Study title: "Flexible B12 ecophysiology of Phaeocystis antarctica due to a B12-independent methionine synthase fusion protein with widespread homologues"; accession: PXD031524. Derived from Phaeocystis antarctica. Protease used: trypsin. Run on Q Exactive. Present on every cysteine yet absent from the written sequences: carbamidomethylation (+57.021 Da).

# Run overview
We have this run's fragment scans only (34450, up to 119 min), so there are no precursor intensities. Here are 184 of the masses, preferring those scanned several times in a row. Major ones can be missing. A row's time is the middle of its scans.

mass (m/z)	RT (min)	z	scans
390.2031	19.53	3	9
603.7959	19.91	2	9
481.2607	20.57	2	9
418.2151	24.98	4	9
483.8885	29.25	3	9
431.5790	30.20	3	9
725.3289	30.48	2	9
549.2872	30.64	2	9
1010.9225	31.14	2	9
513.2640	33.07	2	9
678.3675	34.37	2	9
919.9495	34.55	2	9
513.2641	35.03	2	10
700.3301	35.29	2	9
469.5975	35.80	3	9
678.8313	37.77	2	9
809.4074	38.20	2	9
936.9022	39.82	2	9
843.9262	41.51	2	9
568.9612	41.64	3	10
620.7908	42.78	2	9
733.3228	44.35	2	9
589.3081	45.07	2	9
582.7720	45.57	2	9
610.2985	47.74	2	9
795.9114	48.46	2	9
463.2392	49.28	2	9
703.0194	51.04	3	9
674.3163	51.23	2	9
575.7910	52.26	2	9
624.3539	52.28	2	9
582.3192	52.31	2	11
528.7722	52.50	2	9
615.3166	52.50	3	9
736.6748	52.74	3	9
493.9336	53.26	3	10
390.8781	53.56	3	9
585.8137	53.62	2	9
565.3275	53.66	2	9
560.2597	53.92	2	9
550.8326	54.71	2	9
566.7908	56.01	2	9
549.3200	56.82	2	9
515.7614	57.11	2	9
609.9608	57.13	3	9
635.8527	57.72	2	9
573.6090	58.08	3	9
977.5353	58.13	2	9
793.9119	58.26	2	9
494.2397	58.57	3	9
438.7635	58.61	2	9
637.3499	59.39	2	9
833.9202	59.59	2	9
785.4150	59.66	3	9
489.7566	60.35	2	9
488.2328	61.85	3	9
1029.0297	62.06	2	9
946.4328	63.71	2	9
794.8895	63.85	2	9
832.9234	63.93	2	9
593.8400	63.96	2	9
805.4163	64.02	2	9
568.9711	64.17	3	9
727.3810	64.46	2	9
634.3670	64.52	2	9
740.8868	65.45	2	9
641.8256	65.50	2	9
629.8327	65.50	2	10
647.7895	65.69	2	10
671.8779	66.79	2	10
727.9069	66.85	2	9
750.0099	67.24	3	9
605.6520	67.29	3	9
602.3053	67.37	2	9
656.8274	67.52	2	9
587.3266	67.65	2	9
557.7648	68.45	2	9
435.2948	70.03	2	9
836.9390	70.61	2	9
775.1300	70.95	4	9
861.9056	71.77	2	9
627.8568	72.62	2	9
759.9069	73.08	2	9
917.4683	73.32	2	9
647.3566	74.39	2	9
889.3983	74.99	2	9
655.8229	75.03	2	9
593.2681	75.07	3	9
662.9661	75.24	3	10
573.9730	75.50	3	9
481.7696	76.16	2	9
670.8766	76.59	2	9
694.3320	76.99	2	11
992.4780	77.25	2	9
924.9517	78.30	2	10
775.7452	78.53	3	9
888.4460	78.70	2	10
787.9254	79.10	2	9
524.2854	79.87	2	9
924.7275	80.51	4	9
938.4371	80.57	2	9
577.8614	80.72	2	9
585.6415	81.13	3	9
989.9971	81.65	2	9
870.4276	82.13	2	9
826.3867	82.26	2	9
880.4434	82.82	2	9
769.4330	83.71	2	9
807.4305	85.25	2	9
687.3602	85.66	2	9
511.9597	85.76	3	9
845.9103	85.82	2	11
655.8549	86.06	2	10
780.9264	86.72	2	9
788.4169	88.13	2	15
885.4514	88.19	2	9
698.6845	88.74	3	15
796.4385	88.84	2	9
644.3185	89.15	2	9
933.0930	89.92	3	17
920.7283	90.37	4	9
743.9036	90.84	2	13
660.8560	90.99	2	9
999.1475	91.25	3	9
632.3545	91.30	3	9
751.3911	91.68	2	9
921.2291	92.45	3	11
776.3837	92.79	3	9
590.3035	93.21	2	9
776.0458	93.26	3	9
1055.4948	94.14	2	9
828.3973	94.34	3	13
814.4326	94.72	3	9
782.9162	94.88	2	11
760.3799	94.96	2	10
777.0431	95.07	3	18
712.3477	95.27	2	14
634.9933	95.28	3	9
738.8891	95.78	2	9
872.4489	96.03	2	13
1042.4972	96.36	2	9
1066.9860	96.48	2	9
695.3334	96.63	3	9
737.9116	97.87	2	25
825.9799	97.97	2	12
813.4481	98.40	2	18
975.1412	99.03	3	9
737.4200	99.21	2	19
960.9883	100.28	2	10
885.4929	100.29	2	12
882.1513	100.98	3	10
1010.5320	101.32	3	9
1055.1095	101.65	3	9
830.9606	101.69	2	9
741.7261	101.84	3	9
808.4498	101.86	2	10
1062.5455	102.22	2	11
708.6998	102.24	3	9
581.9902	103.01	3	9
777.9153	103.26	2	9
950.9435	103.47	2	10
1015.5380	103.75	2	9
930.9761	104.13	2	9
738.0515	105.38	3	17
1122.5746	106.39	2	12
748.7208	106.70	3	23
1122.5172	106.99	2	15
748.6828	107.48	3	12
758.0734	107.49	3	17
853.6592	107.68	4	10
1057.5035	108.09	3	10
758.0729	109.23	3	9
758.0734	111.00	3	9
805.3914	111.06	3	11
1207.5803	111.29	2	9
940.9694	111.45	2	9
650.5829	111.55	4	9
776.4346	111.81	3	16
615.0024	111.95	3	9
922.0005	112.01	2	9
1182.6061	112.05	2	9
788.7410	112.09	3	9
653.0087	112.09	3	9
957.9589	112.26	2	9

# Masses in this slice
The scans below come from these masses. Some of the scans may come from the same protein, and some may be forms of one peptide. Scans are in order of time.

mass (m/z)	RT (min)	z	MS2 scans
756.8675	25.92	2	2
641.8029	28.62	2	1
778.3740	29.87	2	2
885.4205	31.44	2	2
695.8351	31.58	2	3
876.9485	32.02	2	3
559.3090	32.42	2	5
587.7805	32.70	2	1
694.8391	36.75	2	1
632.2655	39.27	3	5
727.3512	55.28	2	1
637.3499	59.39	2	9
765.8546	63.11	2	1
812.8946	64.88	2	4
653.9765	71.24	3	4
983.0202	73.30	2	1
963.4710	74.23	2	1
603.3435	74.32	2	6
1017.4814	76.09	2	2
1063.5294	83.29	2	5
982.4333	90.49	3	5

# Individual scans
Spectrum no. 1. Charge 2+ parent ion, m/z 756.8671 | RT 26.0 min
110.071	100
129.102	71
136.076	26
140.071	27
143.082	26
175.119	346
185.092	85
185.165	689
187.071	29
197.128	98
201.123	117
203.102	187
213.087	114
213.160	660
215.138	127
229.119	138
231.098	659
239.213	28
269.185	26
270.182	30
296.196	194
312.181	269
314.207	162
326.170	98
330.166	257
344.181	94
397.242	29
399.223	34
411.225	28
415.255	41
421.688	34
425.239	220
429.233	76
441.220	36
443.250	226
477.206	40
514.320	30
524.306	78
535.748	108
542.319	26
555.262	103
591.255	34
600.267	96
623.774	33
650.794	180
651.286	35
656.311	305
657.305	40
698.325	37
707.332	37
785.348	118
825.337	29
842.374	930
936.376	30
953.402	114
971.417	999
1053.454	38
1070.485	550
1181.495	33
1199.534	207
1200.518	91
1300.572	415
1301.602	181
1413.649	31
Proposed sequence: VLTEVEGETNEHR (99%)
Ions assigned: 110.071 immonium H | 175.119 y1 | 185.165 a2 | 187.071 int(EG) | 197.128 int(LT-18) | 201.123 int(EV-28) | 203.102 int(TE-28) | 213.087 int(TE-18) | 213.160 b2 | 215.138 int(LT) | 229.119 int(EV) | 231.098 int(TE) | 296.196 b3-18 | 312.181 y2 | 314.207 b3 | 326.170 int(LTE-18) | 330.166 int(TEV) | 344.181 int(LTE) | 415.255 a4 | 421.688 y7^2 | 425.239 b4-18 | 441.220 y3 | 443.250 b4 | 477.206 y8-18^2 | 514.320 a5 | 524.306 b5-18 | 535.748 y9^2 | 542.319 b5 | 555.262 y4 | 600.267 y10^2 | 650.794 y11^2 | 656.311 y5 | 698.325 y12-18^2 | 707.332 y12^2 | 785.348 y6 | 842.374 y7 | 953.402 y8-18 | 971.417 y8 | 1053.454 y9-17 | 1070.485 y9 | 1199.534 y10 | 1300.572 y11 | 1413.649 y12

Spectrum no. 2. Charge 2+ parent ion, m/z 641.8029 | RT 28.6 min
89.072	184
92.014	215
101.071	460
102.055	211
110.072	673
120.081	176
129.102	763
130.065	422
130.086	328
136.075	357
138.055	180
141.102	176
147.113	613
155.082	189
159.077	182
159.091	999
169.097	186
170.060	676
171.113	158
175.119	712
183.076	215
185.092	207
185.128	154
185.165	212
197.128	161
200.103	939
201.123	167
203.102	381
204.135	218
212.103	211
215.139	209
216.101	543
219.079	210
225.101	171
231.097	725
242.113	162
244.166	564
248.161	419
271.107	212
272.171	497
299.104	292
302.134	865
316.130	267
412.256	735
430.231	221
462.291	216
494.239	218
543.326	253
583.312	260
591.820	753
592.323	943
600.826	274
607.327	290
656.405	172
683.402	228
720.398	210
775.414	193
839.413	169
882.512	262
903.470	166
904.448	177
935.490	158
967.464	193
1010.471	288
Proposed sequence: WEQM(ox)TETITK (90%)
Ions assigned: 101.071 immonium Q | 102.055 immonium E | 129.102 y1-18 | 130.086 y1-17 | 147.113 y1 | 159.091 immonium W | 248.161 y2 | 316.130 b2 | 462.291 y4 | 775.414 y7-64 | 839.413 y7 | 967.464 y8

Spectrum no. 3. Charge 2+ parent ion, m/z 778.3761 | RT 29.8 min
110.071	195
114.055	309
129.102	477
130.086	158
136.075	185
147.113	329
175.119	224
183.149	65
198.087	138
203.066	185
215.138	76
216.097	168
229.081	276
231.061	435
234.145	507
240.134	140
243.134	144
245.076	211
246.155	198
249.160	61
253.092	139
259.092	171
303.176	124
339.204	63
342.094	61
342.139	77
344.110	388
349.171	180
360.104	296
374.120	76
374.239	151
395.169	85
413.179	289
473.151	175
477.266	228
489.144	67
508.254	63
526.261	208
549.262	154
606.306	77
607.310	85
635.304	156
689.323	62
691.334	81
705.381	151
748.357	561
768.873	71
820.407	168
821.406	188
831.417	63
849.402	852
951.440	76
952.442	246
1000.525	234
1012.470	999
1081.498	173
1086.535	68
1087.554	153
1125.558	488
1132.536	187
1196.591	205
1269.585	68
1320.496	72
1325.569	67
Proposed sequence: GGTGSALYTGAASSEAR (90%)
Ions assigned: 136.075 immonium Y | 175.119 y1 | 198.087 b3-18 | 216.097 b3 | 246.155 y2 | 342.139 b5-18 | 413.179 b6-18 | 526.261 b7-18 | 549.262 y5 | 689.323 b8-18 | 691.334 y7 | 748.357 y8 | 849.402 y9 | 1012.470 y10 | 1125.558 y11 | 1196.591 y12

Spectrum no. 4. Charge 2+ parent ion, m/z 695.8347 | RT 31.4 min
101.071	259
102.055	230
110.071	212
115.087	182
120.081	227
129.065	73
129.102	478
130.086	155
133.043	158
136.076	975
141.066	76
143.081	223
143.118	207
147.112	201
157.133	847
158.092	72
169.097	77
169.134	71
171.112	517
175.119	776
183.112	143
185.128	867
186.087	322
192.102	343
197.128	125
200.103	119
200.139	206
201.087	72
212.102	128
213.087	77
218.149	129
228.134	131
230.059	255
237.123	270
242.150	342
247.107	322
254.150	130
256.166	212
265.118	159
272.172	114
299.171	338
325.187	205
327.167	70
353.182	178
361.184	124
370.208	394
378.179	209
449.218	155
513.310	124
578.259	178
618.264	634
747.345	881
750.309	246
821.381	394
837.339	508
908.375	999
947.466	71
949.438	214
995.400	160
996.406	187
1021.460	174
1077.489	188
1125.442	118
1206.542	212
Proposed sequence: LAANSASDHVDYK (90%)
Ions assigned: 110.071 immonium H | 129.102 y1-18 | 130.086 y1-17 | 136.076 immonium Y | 147.112 y1 | 157.133 a2 | 185.128 b2 | 256.166 b3 | 353.182 b4-17 | 370.208 b4 | 949.438 b10-17 | 1021.460 y9 | 1206.542 y11

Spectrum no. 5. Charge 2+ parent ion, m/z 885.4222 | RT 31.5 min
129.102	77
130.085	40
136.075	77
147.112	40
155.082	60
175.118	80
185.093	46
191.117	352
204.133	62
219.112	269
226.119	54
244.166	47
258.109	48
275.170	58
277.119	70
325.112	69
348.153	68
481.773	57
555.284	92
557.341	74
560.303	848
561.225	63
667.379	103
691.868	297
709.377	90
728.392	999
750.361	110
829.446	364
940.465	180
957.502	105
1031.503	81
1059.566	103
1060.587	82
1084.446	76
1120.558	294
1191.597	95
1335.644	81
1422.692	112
Proposed sequence: AFESGSAYQTPAPSTGAK (99%)
Ions assigned: 129.102 y1-18 | 130.085 y1-17 | 136.075 immonium Y | 147.112 y1 | 185.093 int(PS) | 191.117 a2 | 219.112 b2 | 275.170 y3 | 277.119 int(FE) | 348.153 b3 | 560.303 y6 | 561.225 b6-18 | 728.392 y8 | 829.446 y9 | 940.465 y10-17 | 957.502 y10 | 1120.558 y11 | 1191.597 y12 | 1335.644 y14 | 1422.692 y15

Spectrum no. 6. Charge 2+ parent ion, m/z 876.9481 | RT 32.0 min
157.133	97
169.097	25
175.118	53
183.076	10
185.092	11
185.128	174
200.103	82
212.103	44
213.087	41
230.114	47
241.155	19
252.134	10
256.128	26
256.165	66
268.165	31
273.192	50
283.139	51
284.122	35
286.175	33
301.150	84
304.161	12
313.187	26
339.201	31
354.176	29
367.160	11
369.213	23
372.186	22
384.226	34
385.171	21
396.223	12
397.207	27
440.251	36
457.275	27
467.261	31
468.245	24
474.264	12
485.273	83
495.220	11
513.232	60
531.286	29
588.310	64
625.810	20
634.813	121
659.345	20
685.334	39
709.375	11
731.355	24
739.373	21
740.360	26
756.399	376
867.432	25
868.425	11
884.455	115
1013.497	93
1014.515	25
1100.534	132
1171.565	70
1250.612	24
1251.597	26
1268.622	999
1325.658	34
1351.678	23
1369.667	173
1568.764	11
Proposed sequence: ALAQTPASEQPAGGGLER (99%)
Ions assigned: 157.133 a2 | 169.097 int(PA) | 175.118 y1 | 185.128 b2 | 200.103 int(AQ) | 212.103 int(QT-18) | 230.114 int(QT) | 256.128 int(PAS) | 256.165 b3 | 283.139 int(PAGG) | 301.150 int(AQT) | 304.161 y2 | 313.187 int(LAQ) | 354.176 int(QPAG) | 384.226 b4 | 385.171 int(PASE) | 457.275 a5 | 467.261 b5-18 | 468.245 b5-17 | 474.264 y4 | 485.273 b5 | 513.232 int(PASEQ) | 531.286 y5 | 588.310 y6 | 625.810 y13-18^2 | 634.813 y13^2 | 659.345 y7 | 685.334 y14^2 | 739.373 y8-17 | 740.360 y15-18^2 | 756.399 y8 | 867.432 y9-17 | 868.425 prec-17^2 | 884.455 y9 | 1013.497 y10 | 1100.534 y11 | 1171.565 y12 | 1250.612 y13-18 | 1251.597 y13-17 | 1268.622 y13 | 1369.667 y14 | 1568.764 y16

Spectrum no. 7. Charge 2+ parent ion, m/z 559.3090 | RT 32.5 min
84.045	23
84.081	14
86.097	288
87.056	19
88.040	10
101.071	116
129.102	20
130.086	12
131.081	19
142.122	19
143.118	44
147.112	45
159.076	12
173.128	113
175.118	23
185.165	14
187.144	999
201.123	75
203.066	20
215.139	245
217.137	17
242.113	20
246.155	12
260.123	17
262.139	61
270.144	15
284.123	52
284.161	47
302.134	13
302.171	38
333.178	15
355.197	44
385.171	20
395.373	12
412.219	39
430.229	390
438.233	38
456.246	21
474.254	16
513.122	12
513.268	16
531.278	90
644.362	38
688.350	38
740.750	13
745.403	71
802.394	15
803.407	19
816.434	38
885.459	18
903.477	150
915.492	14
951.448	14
Proposed sequence: TLSATLTPADK (99%)
Ions assigned: 84.081 immonium K-17 | 86.097 immonium L/I | 88.040 immonium D | 129.102 y1-18 | 130.086 y1-17 | 131.081 int(SA-28) | 147.112 y1 | 159.076 int(SA) | 173.128 int(LS-28) | 187.144 a2 | 201.123 int(LS) | 215.139 b2 | 242.113 int(SAT-18) | 260.123 int(SAT) | 262.139 y2 | 270.144 int(TPA) | 284.123 int(PAD) | 284.161 b3-18 | 302.171 b3 | 333.178 y3 | 355.197 b4-18 | 385.171 int(TPAD) | 412.219 y4-18 | 430.229 y4 | 456.246 b5-18 | 474.254 b5 | 513.268 y5-18 | 531.278 y5 | 644.362 y6 | 745.403 y7 | 885.459 y9-18 | 903.477 y9

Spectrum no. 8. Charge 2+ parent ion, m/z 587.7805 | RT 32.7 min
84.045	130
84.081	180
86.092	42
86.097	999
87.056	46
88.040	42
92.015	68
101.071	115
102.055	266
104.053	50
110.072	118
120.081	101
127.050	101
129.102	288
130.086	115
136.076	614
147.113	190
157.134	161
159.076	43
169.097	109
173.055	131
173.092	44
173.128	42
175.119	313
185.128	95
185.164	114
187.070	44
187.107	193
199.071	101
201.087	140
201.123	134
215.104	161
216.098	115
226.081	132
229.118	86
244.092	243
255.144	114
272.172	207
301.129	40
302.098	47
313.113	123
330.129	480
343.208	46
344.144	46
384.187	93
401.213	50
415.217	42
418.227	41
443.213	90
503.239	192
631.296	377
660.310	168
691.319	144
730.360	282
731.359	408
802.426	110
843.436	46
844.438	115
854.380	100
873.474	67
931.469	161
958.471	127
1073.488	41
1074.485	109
Proposed sequence: NESLAGAMPER (98%)
Ions assigned: 84.045 immonium E-18 | 86.097 immonium L/I | 87.056 a1 | 102.055 immonium E | 104.053 immonium M | 175.119 y1 | 216.098 a2 | 226.081 b2-18 | 244.092 b2 | 313.113 b3-18 | 384.187 y3-17 | 401.213 y3 | 660.310 y6 | 731.359 y7 | 844.438 y8 | 854.380 b9-17 | 931.469 y9

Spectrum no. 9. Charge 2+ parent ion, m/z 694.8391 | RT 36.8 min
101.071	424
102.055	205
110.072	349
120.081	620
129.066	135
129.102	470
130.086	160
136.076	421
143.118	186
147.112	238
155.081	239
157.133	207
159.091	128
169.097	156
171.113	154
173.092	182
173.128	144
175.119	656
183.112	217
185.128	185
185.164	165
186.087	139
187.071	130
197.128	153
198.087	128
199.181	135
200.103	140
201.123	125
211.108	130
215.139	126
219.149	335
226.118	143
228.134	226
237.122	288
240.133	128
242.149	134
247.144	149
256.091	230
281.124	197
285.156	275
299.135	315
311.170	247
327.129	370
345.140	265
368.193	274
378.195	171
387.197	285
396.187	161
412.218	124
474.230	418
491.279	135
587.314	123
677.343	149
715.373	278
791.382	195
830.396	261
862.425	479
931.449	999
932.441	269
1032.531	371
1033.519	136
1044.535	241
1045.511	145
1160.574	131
Proposed sequence: EGSAITDQLSPDR (99%)
Ions assigned: 101.071 immonium Q | 102.055 a1 | 175.119 y1 | 187.071 b2 | 256.091 b3-18 | 327.129 b4-18 | 345.140 b4 | 387.197 y3 | 474.230 y4 | 587.314 y5 | 715.373 y6 | 830.396 y7 | 931.449 y8 | 1044.535 y9
Likely co-fragmented peptide: LNGAGLANADLSGSK, charge 2, m/z 694.36; its peaks: 147.112 y1 | 228.134 b2 | 285.156 b3 | 378.195 y4 | 491.279 y5 | 677.343 y7 | 862.425 y9 | 1032.531 y11

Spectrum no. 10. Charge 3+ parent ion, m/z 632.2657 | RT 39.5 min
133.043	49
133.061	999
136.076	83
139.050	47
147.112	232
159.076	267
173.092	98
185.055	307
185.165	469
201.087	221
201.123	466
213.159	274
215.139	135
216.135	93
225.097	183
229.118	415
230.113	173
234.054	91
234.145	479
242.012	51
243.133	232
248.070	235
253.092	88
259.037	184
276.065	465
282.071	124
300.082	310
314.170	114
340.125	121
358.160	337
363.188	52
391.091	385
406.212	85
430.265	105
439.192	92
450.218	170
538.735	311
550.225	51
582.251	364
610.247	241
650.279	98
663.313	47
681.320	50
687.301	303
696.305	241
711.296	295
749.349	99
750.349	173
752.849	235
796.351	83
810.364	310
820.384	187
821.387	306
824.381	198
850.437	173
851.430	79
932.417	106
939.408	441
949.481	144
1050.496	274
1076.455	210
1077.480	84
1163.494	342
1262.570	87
Proposed sequence: not identified

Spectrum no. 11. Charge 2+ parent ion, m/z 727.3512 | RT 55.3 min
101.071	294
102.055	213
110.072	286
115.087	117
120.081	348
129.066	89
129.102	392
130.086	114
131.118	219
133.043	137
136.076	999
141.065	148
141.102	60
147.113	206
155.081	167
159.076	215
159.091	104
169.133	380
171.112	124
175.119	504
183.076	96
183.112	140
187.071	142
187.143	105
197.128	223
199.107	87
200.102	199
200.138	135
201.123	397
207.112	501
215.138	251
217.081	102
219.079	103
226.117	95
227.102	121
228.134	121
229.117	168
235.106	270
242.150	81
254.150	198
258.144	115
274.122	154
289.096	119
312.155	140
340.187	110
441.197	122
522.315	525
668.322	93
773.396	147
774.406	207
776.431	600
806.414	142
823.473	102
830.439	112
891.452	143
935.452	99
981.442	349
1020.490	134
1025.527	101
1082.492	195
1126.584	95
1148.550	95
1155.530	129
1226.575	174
Proposed sequence: AYAQEDPLEVYR (99%)
Ions assigned: 101.071 immonium Q | 102.055 immonium E | 136.076 immonium Y | 175.119 y1 | 207.112 a2 | 235.106 b2 | 340.187 int(PLE) | 776.431 y6 | 891.452 y7 | 1020.490 y8 | 1148.550 y9

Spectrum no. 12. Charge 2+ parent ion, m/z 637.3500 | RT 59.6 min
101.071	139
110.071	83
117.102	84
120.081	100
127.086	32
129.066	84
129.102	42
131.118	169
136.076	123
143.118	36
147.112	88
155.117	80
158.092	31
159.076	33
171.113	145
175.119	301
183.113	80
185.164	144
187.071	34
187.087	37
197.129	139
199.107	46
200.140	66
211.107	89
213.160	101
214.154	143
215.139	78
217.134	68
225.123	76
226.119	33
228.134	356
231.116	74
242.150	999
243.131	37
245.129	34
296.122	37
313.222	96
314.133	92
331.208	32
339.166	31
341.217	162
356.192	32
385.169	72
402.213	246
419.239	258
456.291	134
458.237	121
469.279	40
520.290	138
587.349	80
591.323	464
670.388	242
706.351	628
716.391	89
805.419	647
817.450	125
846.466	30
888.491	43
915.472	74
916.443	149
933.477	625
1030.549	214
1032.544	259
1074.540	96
Proposed sequence: no reliable match

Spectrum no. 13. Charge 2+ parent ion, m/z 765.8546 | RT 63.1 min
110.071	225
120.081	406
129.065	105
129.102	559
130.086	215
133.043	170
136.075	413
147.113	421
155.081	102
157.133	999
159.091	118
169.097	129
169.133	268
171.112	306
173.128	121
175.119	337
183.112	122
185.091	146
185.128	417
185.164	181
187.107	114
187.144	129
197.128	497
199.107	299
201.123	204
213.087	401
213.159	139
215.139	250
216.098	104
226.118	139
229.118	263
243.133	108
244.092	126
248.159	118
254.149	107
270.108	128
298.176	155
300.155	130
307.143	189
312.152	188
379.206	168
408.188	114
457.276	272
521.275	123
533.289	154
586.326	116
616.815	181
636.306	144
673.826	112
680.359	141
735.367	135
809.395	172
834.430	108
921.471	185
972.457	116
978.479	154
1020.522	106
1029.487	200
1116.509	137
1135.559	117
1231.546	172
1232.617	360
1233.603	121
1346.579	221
Proposed sequence: ALDDSGYEFGDLTK (99%)
Ions assigned: 120.081 immonium F | 129.102 y1-18 | 130.086 y1-17 | 136.075 immonium Y | 147.113 y1 | 157.133 a2 | 185.128 b2 | 248.159 y2 | 300.155 b3 | 533.289 y5 | 680.359 y6 | 809.395 y7 | 972.457 y8 | 1029.487 y9 | 1116.509 y10 | 1231.546 y11 | 1346.579 y12
Likely co-fragmented peptide: VPTPDVSVVDLTCK, charge 2, m/z 765.40; its peaks: 197.128 b2 | 298.176 b3 | 307.143 y2 | 408.188 y3 | 521.275 y4 | 735.367 y6 | 921.471 y8 | 1135.559 y10 | 1232.617 y11

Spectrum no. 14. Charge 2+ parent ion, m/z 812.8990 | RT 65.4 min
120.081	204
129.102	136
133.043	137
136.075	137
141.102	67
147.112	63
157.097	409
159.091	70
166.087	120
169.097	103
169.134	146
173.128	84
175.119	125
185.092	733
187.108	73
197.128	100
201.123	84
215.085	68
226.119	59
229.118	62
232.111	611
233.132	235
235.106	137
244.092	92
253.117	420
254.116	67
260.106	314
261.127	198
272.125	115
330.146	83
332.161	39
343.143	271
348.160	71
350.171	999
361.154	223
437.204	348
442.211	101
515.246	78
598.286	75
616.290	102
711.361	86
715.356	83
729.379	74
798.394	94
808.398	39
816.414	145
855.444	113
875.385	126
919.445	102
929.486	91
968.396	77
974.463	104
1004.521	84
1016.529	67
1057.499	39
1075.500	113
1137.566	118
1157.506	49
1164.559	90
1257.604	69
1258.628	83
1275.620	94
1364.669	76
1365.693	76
Proposed sequence: CVTVGDKDVTISPSF (99%)
Ions assigned: 120.081 immonium F | 129.102 int(VG-28) | 133.043 a1 | 157.097 int(VG) | 166.087 y1 | 173.128 int(VT-28) | 185.092 int(SP) | 201.123 int(VT) | 232.111 a2 | 235.106 y2-18 | 253.117 y2 | 260.106 b2 | 272.125 int(VGD) | 332.161 y3-18 | 343.143 b3-18 | 350.171 y3 | 361.154 b3 | 437.204 y4 | 442.211 b4-18 | 875.385 b8 | 974.463 b9 | 1057.499 b10-18 | 1075.500 b10 | 1257.604 b12-18 | 1275.620 b12 | 1365.693 y13

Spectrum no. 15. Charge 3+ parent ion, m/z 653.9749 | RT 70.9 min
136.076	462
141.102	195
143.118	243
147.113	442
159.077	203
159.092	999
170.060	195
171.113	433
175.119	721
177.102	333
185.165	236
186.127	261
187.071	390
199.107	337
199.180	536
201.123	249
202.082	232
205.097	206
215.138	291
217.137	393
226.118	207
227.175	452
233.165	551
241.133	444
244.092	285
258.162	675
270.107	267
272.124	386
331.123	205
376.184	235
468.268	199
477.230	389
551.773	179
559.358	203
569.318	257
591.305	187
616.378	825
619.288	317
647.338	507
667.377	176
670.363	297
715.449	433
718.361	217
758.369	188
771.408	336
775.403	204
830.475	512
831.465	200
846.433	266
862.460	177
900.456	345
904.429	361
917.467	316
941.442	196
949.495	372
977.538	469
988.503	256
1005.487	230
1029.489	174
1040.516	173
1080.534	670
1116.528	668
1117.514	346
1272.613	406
Proposed sequence: GDVAGDAAEWAAAQGITGGDK (90%)
Ions assigned: 147.113 y1 | 159.092 immonium W | 244.092 int(AGD) | 272.124 b3 | 331.123 int(TGGD) | 376.184 y4 | 477.230 y5 | 647.338 y7 | 758.369 y8-17 | 775.403 y8 | 846.433 y9 | 917.467 y10 | 988.503 y11

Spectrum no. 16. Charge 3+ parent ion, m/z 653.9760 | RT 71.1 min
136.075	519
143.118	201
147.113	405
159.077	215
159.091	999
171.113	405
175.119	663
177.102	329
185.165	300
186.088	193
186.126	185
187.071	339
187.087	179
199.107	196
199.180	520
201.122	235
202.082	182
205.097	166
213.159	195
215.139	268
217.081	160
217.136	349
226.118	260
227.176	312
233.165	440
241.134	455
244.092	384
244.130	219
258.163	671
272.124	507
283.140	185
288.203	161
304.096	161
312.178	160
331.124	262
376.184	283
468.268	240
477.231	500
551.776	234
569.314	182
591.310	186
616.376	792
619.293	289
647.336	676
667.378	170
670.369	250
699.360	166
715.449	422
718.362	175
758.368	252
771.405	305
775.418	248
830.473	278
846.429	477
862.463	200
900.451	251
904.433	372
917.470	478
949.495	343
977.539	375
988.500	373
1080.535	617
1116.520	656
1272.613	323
Same precursor as scan 15 and at about the same time. Shared peaks include scan 15's b3, y1, y4, y5, y7, y9, y10 and y11.
Proposed sequence: GDVAGDAAEWAAAQGITGGDK (90%)
Ions assigned: 147.113 y1 | 159.091 immonium W | 244.092 int(AGD) | 244.130 a3 | 272.124 b3 | 331.124 int(TGGD) | 376.184 y4 | 477.231 y5 | 647.336 y7 | 758.368 y8-17 | 846.429 y9 | 900.451 y10-17 | 917.470 y10 | 988.500 y11

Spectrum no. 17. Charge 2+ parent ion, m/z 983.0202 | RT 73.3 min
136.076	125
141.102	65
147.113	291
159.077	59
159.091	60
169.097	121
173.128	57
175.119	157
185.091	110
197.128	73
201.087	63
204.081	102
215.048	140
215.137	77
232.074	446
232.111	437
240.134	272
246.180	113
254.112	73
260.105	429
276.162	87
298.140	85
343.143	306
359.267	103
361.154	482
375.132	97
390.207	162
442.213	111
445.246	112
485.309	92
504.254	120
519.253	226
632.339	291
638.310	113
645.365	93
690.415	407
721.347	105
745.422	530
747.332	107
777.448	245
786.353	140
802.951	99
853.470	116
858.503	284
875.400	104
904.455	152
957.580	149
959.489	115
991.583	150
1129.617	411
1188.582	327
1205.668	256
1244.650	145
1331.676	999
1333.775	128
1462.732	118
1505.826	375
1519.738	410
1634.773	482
Relative to scan 14, the neutral mass is about 340.24 Da heavier. Shared peaks include that scan's b2, b3 and b8. Shifted by that mass: scan 14's y3 to 690.415 (y6 here), y4 to 777.448 (y7 here).
Proposed sequence: CVTVGDKDVTISPSFLVK (99%)
Ions assigned: 147.113 y1 | 232.111 a2 | 246.180 y2 | 260.105 b2 | 343.143 b3-18 | 359.267 y3 | 361.154 b3 | 442.213 b4-18 | 445.246 int(PSFL) | 638.310 b12^2 | 690.415 y6 | 721.347 b14-18^2 | 777.448 y7 | 802.951 y15^2 | 853.470 y16^2 | 875.400 b8 | 991.583 y9 | 1188.582 b11 | 1205.668 y11 | 1333.775 y12 | 1505.826 y14
Likely co-fragmented peptide: ACVDGMSDGDVILLENTR, charge 2, m/z 982.96; its peaks: 175.119 y1 | 232.074 b2 | 390.207 y3 | 519.253 y4 | 632.339 y5 | 745.422 y6 | 858.503 y7 | 1129.617 y10 | 1244.650 y11 | 1331.676 y12 | 1519.738 y14 | 1634.773 y15

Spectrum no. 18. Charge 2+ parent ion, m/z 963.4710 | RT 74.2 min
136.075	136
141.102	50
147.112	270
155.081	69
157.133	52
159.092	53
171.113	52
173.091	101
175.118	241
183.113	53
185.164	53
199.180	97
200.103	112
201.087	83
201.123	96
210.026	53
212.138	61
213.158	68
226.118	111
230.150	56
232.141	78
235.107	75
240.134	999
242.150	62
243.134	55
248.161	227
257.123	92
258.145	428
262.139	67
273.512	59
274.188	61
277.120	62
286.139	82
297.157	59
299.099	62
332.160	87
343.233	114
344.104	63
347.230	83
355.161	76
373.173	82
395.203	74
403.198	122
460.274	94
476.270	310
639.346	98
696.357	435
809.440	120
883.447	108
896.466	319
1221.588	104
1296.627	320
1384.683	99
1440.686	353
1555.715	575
Proposed sequence: GSLIDGSGDDLSLGYEVTK (99%)
Ions assigned: 136.075 immonium Y | 147.112 y1 | 171.113 int(LG) | 183.113 int(SL-18) | 201.123 int(SL) | 230.150 a3 | 240.134 b3-18 | 248.161 y2 | 258.145 b3 | 286.139 int(IDG) | 347.230 y3 | 373.173 int(IDGS) | 476.270 y4 | 696.357 y6 | 809.440 y7 | 896.466 y8 | 1221.588 y11-18 | 1296.627 y12 | 1440.686 y14 | 1555.715 y15

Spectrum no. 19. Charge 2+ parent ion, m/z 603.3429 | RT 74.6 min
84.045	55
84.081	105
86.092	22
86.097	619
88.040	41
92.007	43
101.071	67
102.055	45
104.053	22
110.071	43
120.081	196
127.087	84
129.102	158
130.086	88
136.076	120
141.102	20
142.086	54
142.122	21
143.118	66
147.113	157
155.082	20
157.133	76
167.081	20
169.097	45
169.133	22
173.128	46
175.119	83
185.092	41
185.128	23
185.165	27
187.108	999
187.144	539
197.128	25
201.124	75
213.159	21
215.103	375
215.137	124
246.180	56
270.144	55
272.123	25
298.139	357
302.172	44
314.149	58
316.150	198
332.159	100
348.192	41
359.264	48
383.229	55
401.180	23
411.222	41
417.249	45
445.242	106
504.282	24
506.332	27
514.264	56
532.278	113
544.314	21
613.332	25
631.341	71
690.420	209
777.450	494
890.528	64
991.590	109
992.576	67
Compared with scan 17, this peptide measures about 759.35 Da lighter. Shared peaks include scan 17's y1, y2, y3, y6, y7 and y9.
Proposed sequence: DVTISPSFLVK (99%)
Ions assigned: 84.081 immonium K-17 | 86.097 immonium L/I | 88.040 a1 | 120.081 immonium F | 129.102 y1-18 | 130.086 y1-17 | 147.113 y1 | 167.081 int(SP-18) | 173.128 int(VT-28) | 185.092 int(SP) | 185.165 int(LV-28) | 187.108 a2 | 187.144 int(TI-28) | 197.128 int(TI-18) | 201.124 int(VT) | 213.159 int(LV) | 215.103 b2 | 215.137 int(TI) | 246.180 y2 | 272.123 int(SPS) | 298.139 b3-18 | 302.172 int(TIS) | 314.149 int(PSF-18) | 316.150 b3 | 332.159 int(PSF) | 348.192 int(SFL) | 359.264 y3 | 411.222 b4-18 | 445.242 int(PSFL) | 506.332 y4 | 544.314 int(PSFLV) | 690.420 y6 | 777.450 y7 | 890.528 y8 | 991.590 y9

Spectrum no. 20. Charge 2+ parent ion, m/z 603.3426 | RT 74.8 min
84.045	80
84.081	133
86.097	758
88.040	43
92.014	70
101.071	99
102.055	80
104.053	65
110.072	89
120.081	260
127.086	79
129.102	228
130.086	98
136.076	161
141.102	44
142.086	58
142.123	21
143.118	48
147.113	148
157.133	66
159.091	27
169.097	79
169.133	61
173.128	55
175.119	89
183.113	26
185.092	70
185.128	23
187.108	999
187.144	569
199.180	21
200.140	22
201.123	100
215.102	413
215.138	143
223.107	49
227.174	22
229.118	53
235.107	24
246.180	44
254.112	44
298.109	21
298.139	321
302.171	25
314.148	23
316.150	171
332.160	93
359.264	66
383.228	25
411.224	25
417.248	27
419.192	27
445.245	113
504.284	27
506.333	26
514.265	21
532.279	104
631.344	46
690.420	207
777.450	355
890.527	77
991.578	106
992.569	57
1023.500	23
Same precursor as scan 19 and at about the same time. Shared peaks include scan 19's y1, y2, y3, y4, y6, y7, y8 and y9.
Proposed sequence: DVTISPSFLVK (99%)
Ions assigned: 84.081 immonium K-17 | 86.097 immonium L/I | 88.040 a1 | 120.081 immonium F | 129.102 y1-18 | 130.086 y1-17 | 147.113 y1 | 173.128 int(VT-28) | 183.113 int(VT-18) | 185.092 int(SP) | 187.108 a2 | 187.144 int(TI-28) | 201.123 int(VT) | 215.102 b2 | 215.138 int(TI) | 235.107 int(SF) | 246.180 y2 | 298.139 b3-18 | 302.171 int(TIS) | 314.148 int(PSF-18) | 316.150 b3 | 332.160 int(PSF) | 359.264 y3 | 411.224 b4-18 | 419.192 int(SPSF) | 445.245 int(PSFL) | 506.333 y4 | 690.420 y6 | 777.450 y7 | 890.527 y8 | 991.578 y9

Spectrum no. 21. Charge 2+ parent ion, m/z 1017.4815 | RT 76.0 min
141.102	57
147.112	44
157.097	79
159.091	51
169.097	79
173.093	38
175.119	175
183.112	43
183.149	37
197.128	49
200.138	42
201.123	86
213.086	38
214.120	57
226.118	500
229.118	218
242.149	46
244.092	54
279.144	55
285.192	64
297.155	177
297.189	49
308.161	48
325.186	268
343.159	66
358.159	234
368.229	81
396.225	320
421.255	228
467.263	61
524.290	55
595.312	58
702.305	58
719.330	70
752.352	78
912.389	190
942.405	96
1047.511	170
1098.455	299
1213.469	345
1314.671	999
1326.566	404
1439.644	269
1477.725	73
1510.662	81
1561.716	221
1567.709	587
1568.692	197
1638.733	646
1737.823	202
Proposed sequence: APQVAGALLDADCSEDFVR (99%)
Ions assigned: 141.102 a2 | 169.097 b2 | 175.119 y1 | 201.123 int(LD-28) | 226.118 int(PQ) | 229.118 int(LD) | 242.149 int(GAL) | 279.144 b3-18 | 297.155 b3 | 325.186 int(PQV) | 368.229 a4 | 396.225 b4 | 421.255 y3 | 467.263 b5 | 524.290 b6 | 595.312 b7 | 752.352 y6 | 912.389 y7 | 1098.455 y9 | 1213.469 y10 | 1326.566 y11 | 1439.644 y12 | 1510.662 y13 | 1567.709 y14 | 1638.733 y15 | 1737.823 y16

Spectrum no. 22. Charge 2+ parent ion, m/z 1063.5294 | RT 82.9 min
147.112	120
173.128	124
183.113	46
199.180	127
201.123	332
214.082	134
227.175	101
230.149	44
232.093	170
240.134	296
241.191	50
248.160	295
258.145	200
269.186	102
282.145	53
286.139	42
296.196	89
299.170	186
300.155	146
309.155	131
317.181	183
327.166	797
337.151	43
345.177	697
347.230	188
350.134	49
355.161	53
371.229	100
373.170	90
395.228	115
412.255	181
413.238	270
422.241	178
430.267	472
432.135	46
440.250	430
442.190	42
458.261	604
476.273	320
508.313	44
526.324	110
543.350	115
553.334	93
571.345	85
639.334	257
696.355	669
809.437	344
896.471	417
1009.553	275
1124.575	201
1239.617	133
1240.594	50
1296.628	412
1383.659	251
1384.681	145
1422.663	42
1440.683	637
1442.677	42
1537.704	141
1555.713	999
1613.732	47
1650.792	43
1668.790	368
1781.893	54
Relative to scan 18, this peptide measures about 200.12 Da heavier. Recurring here: scan 18's y3, y4, y6, y7, y8, y12, y14 and y15. Shifted by that mass: scan 18's b3 to 458.261 (b5 here).
Proposed sequence: LSGSLIDGSGDDLSLGYEVTK (99%)
Ions assigned: 147.112 y1 | 173.128 a2 | 183.113 b2-18 | 199.180 int(LI-28) | 201.123 b2 | 214.082 int(SGS-18) | 227.175 int(LI) | 230.149 a3 | 232.093 int(SGS) | 240.134 b3-18 | 248.160 y2 | 258.145 b3 | 286.139 int(IDG) | 317.181 a4 | 327.166 b4-18 | 345.177 b4 | 347.230 y3 | 350.134 int(GYE) | 371.229 int(GSLI) | 373.170 int(IDGS) | 430.267 a5 | 440.250 b5-18 | 458.261 b5 | 476.273 y4 | 543.350 a6 | 553.334 b6-18 | 571.345 b6 | 639.334 y5 | 696.355 y6 | 809.437 y7 | 896.471 y8 | 1009.553 y9 | 1124.575 y10 | 1239.617 y11 | 1296.628 y12 | 1383.659 y13 | 1422.663 y14-18 | 1440.683 y14 | 1537.704 y15-18 | 1555.713 y15 | 1650.792 b17 | 1668.790 y16 | 1781.893 y17

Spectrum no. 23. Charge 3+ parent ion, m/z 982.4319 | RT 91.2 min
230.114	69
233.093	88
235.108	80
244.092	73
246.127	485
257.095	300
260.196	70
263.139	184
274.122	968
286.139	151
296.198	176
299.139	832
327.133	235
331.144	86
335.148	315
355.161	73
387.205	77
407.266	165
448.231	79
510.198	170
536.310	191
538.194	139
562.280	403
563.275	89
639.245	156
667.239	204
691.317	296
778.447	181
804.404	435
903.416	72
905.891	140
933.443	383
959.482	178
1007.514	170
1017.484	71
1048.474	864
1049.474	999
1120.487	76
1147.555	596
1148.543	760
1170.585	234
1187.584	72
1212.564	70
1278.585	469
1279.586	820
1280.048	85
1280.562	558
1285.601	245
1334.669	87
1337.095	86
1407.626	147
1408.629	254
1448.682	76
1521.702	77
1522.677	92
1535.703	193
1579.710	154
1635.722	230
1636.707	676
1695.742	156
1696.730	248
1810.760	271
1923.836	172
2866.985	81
Proposed sequence: LCLGDFSTQLDCSYDYNDNKEFIK (90%)
Ions assigned: 246.127 a2 | 260.196 y2 | 274.122 b2 | 286.139 int(LGD) | 331.144 int(CLG) | 387.205 b3 | 407.266 y3 | 536.310 y4 | 778.447 y6 | 905.891 y14^2 | 1007.514 y8 | 1120.487 y18^2 | 1170.585 y9 | 1280.048 y21^2 | 1285.601 y10 | 1407.626 y23-18^2 | 1448.682 y11 | 1535.703 y12 | 1695.742 y13 | 1810.760 y14 | 1923.836 y15

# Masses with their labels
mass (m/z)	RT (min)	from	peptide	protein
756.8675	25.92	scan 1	VLTEVEGETNEHR	Clathrin heavy chain (A0A7S0HVD5)
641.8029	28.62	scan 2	WEQM(ox)TETITK	Eukaryotic translation initiation factor 3 subunit C N-terminal domain-containing protein (A0A7S0HAK4)
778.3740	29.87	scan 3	GGTGSALYTGAASSEAR	RRM domain-containing protein (A0A7S0E5N5)
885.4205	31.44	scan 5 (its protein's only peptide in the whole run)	AFESGSAYQTPAPSTGAK	WW domain-containing protein (A0A7S0EWC1) (rests on one peptide)
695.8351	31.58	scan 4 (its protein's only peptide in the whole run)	LAANSASDHVDYK	serine O-acetyltransferase (A0A7S0HF00) (rests on one peptide)
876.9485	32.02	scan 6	ALAQTPASEQPAGGGLER	UDP-glucose 6-dehydrogenase (A0A7S0DZY5)
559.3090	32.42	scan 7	TLSATLTPADK	Uncharacterized protein (A0A7S0EX36)
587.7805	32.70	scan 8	NESLAGAMPER	RRM domain-containing protein (A0A7S0E5N5)
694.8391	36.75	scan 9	EGSAITDQLSPDR	UDP-glucose 6-dehydrogenase (A0A7S0DZY5)
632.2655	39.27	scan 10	unknown	-
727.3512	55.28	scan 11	AYAQEDPLEVYR	Protein translocase subunit SecA (A0A7S0NGF1)
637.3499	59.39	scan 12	unknown	-
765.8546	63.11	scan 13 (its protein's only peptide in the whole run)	ALDDSGYEFGDLTK	Uncharacterized protein (A0A7S0EUG5) (rests on one peptide)
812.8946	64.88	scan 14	CVTVGDKDVTISPSF	Uncharacterized protein (A0A7S0EX36)
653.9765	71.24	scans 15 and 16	GDVAGDAAEWAAAQGITGGDK	RRM domain-containing protein (A0A7S0E5N5)
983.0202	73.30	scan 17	CVTVGDKDVTISPSFLVK	Uncharacterized protein (A0A7S0EX36)
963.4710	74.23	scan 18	GSLIDGSGDDLSLGYEVTK	Uncharacterized protein (A0A7S0EX36)
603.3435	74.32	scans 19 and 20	DVTISPSFLVK	Uncharacterized protein (A0A7S0EX36)
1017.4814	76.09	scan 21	APQVAGALLDADCSEDFVR	Clathrin heavy chain (A0A7S0HVD5)
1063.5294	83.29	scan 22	LSGSLIDGSGDDLSLGYEVTK	Uncharacterized protein (A0A7S0EX36)
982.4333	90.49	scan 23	LCLGDFSTQLDCSYDYNDNKEFIK	Uncharacterized protein (A0A7S0EX36)

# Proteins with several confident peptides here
- Scans 1 and 21: 2 peptides of Clathrin heavy chain (PANT1444_LOCUS15705, A0A7S0HVD5). These scans cover residues 131-149 and 278-290 of its 342 residues.
- Scans 3, 8, 15 and 16: 3 peptides of RRM domain-containing protein (PANT1444_LOCUS3786, A0A7S0E5N5). These scans cover residues 164-184, 226-236 and 343-359 of its 373 residues.
- Scans 6 and 9: 2 peptides of UDP-glucose 6-dehydrogenase (PANT1444_LOCUS1727, A0A7S0DZY5). These scans cover residues 174-186 and 515-532 of its 540 residues.
- Scans 7, 14, 17, 18, 19, 20, 22 and 23: 7 peptides of Uncharacterized protein (PANT1444_LOCUS14350, A0A7S0EX36). These scans cover residues 59-82, 86-106, 145-162 and 206-216 of its 260 residues.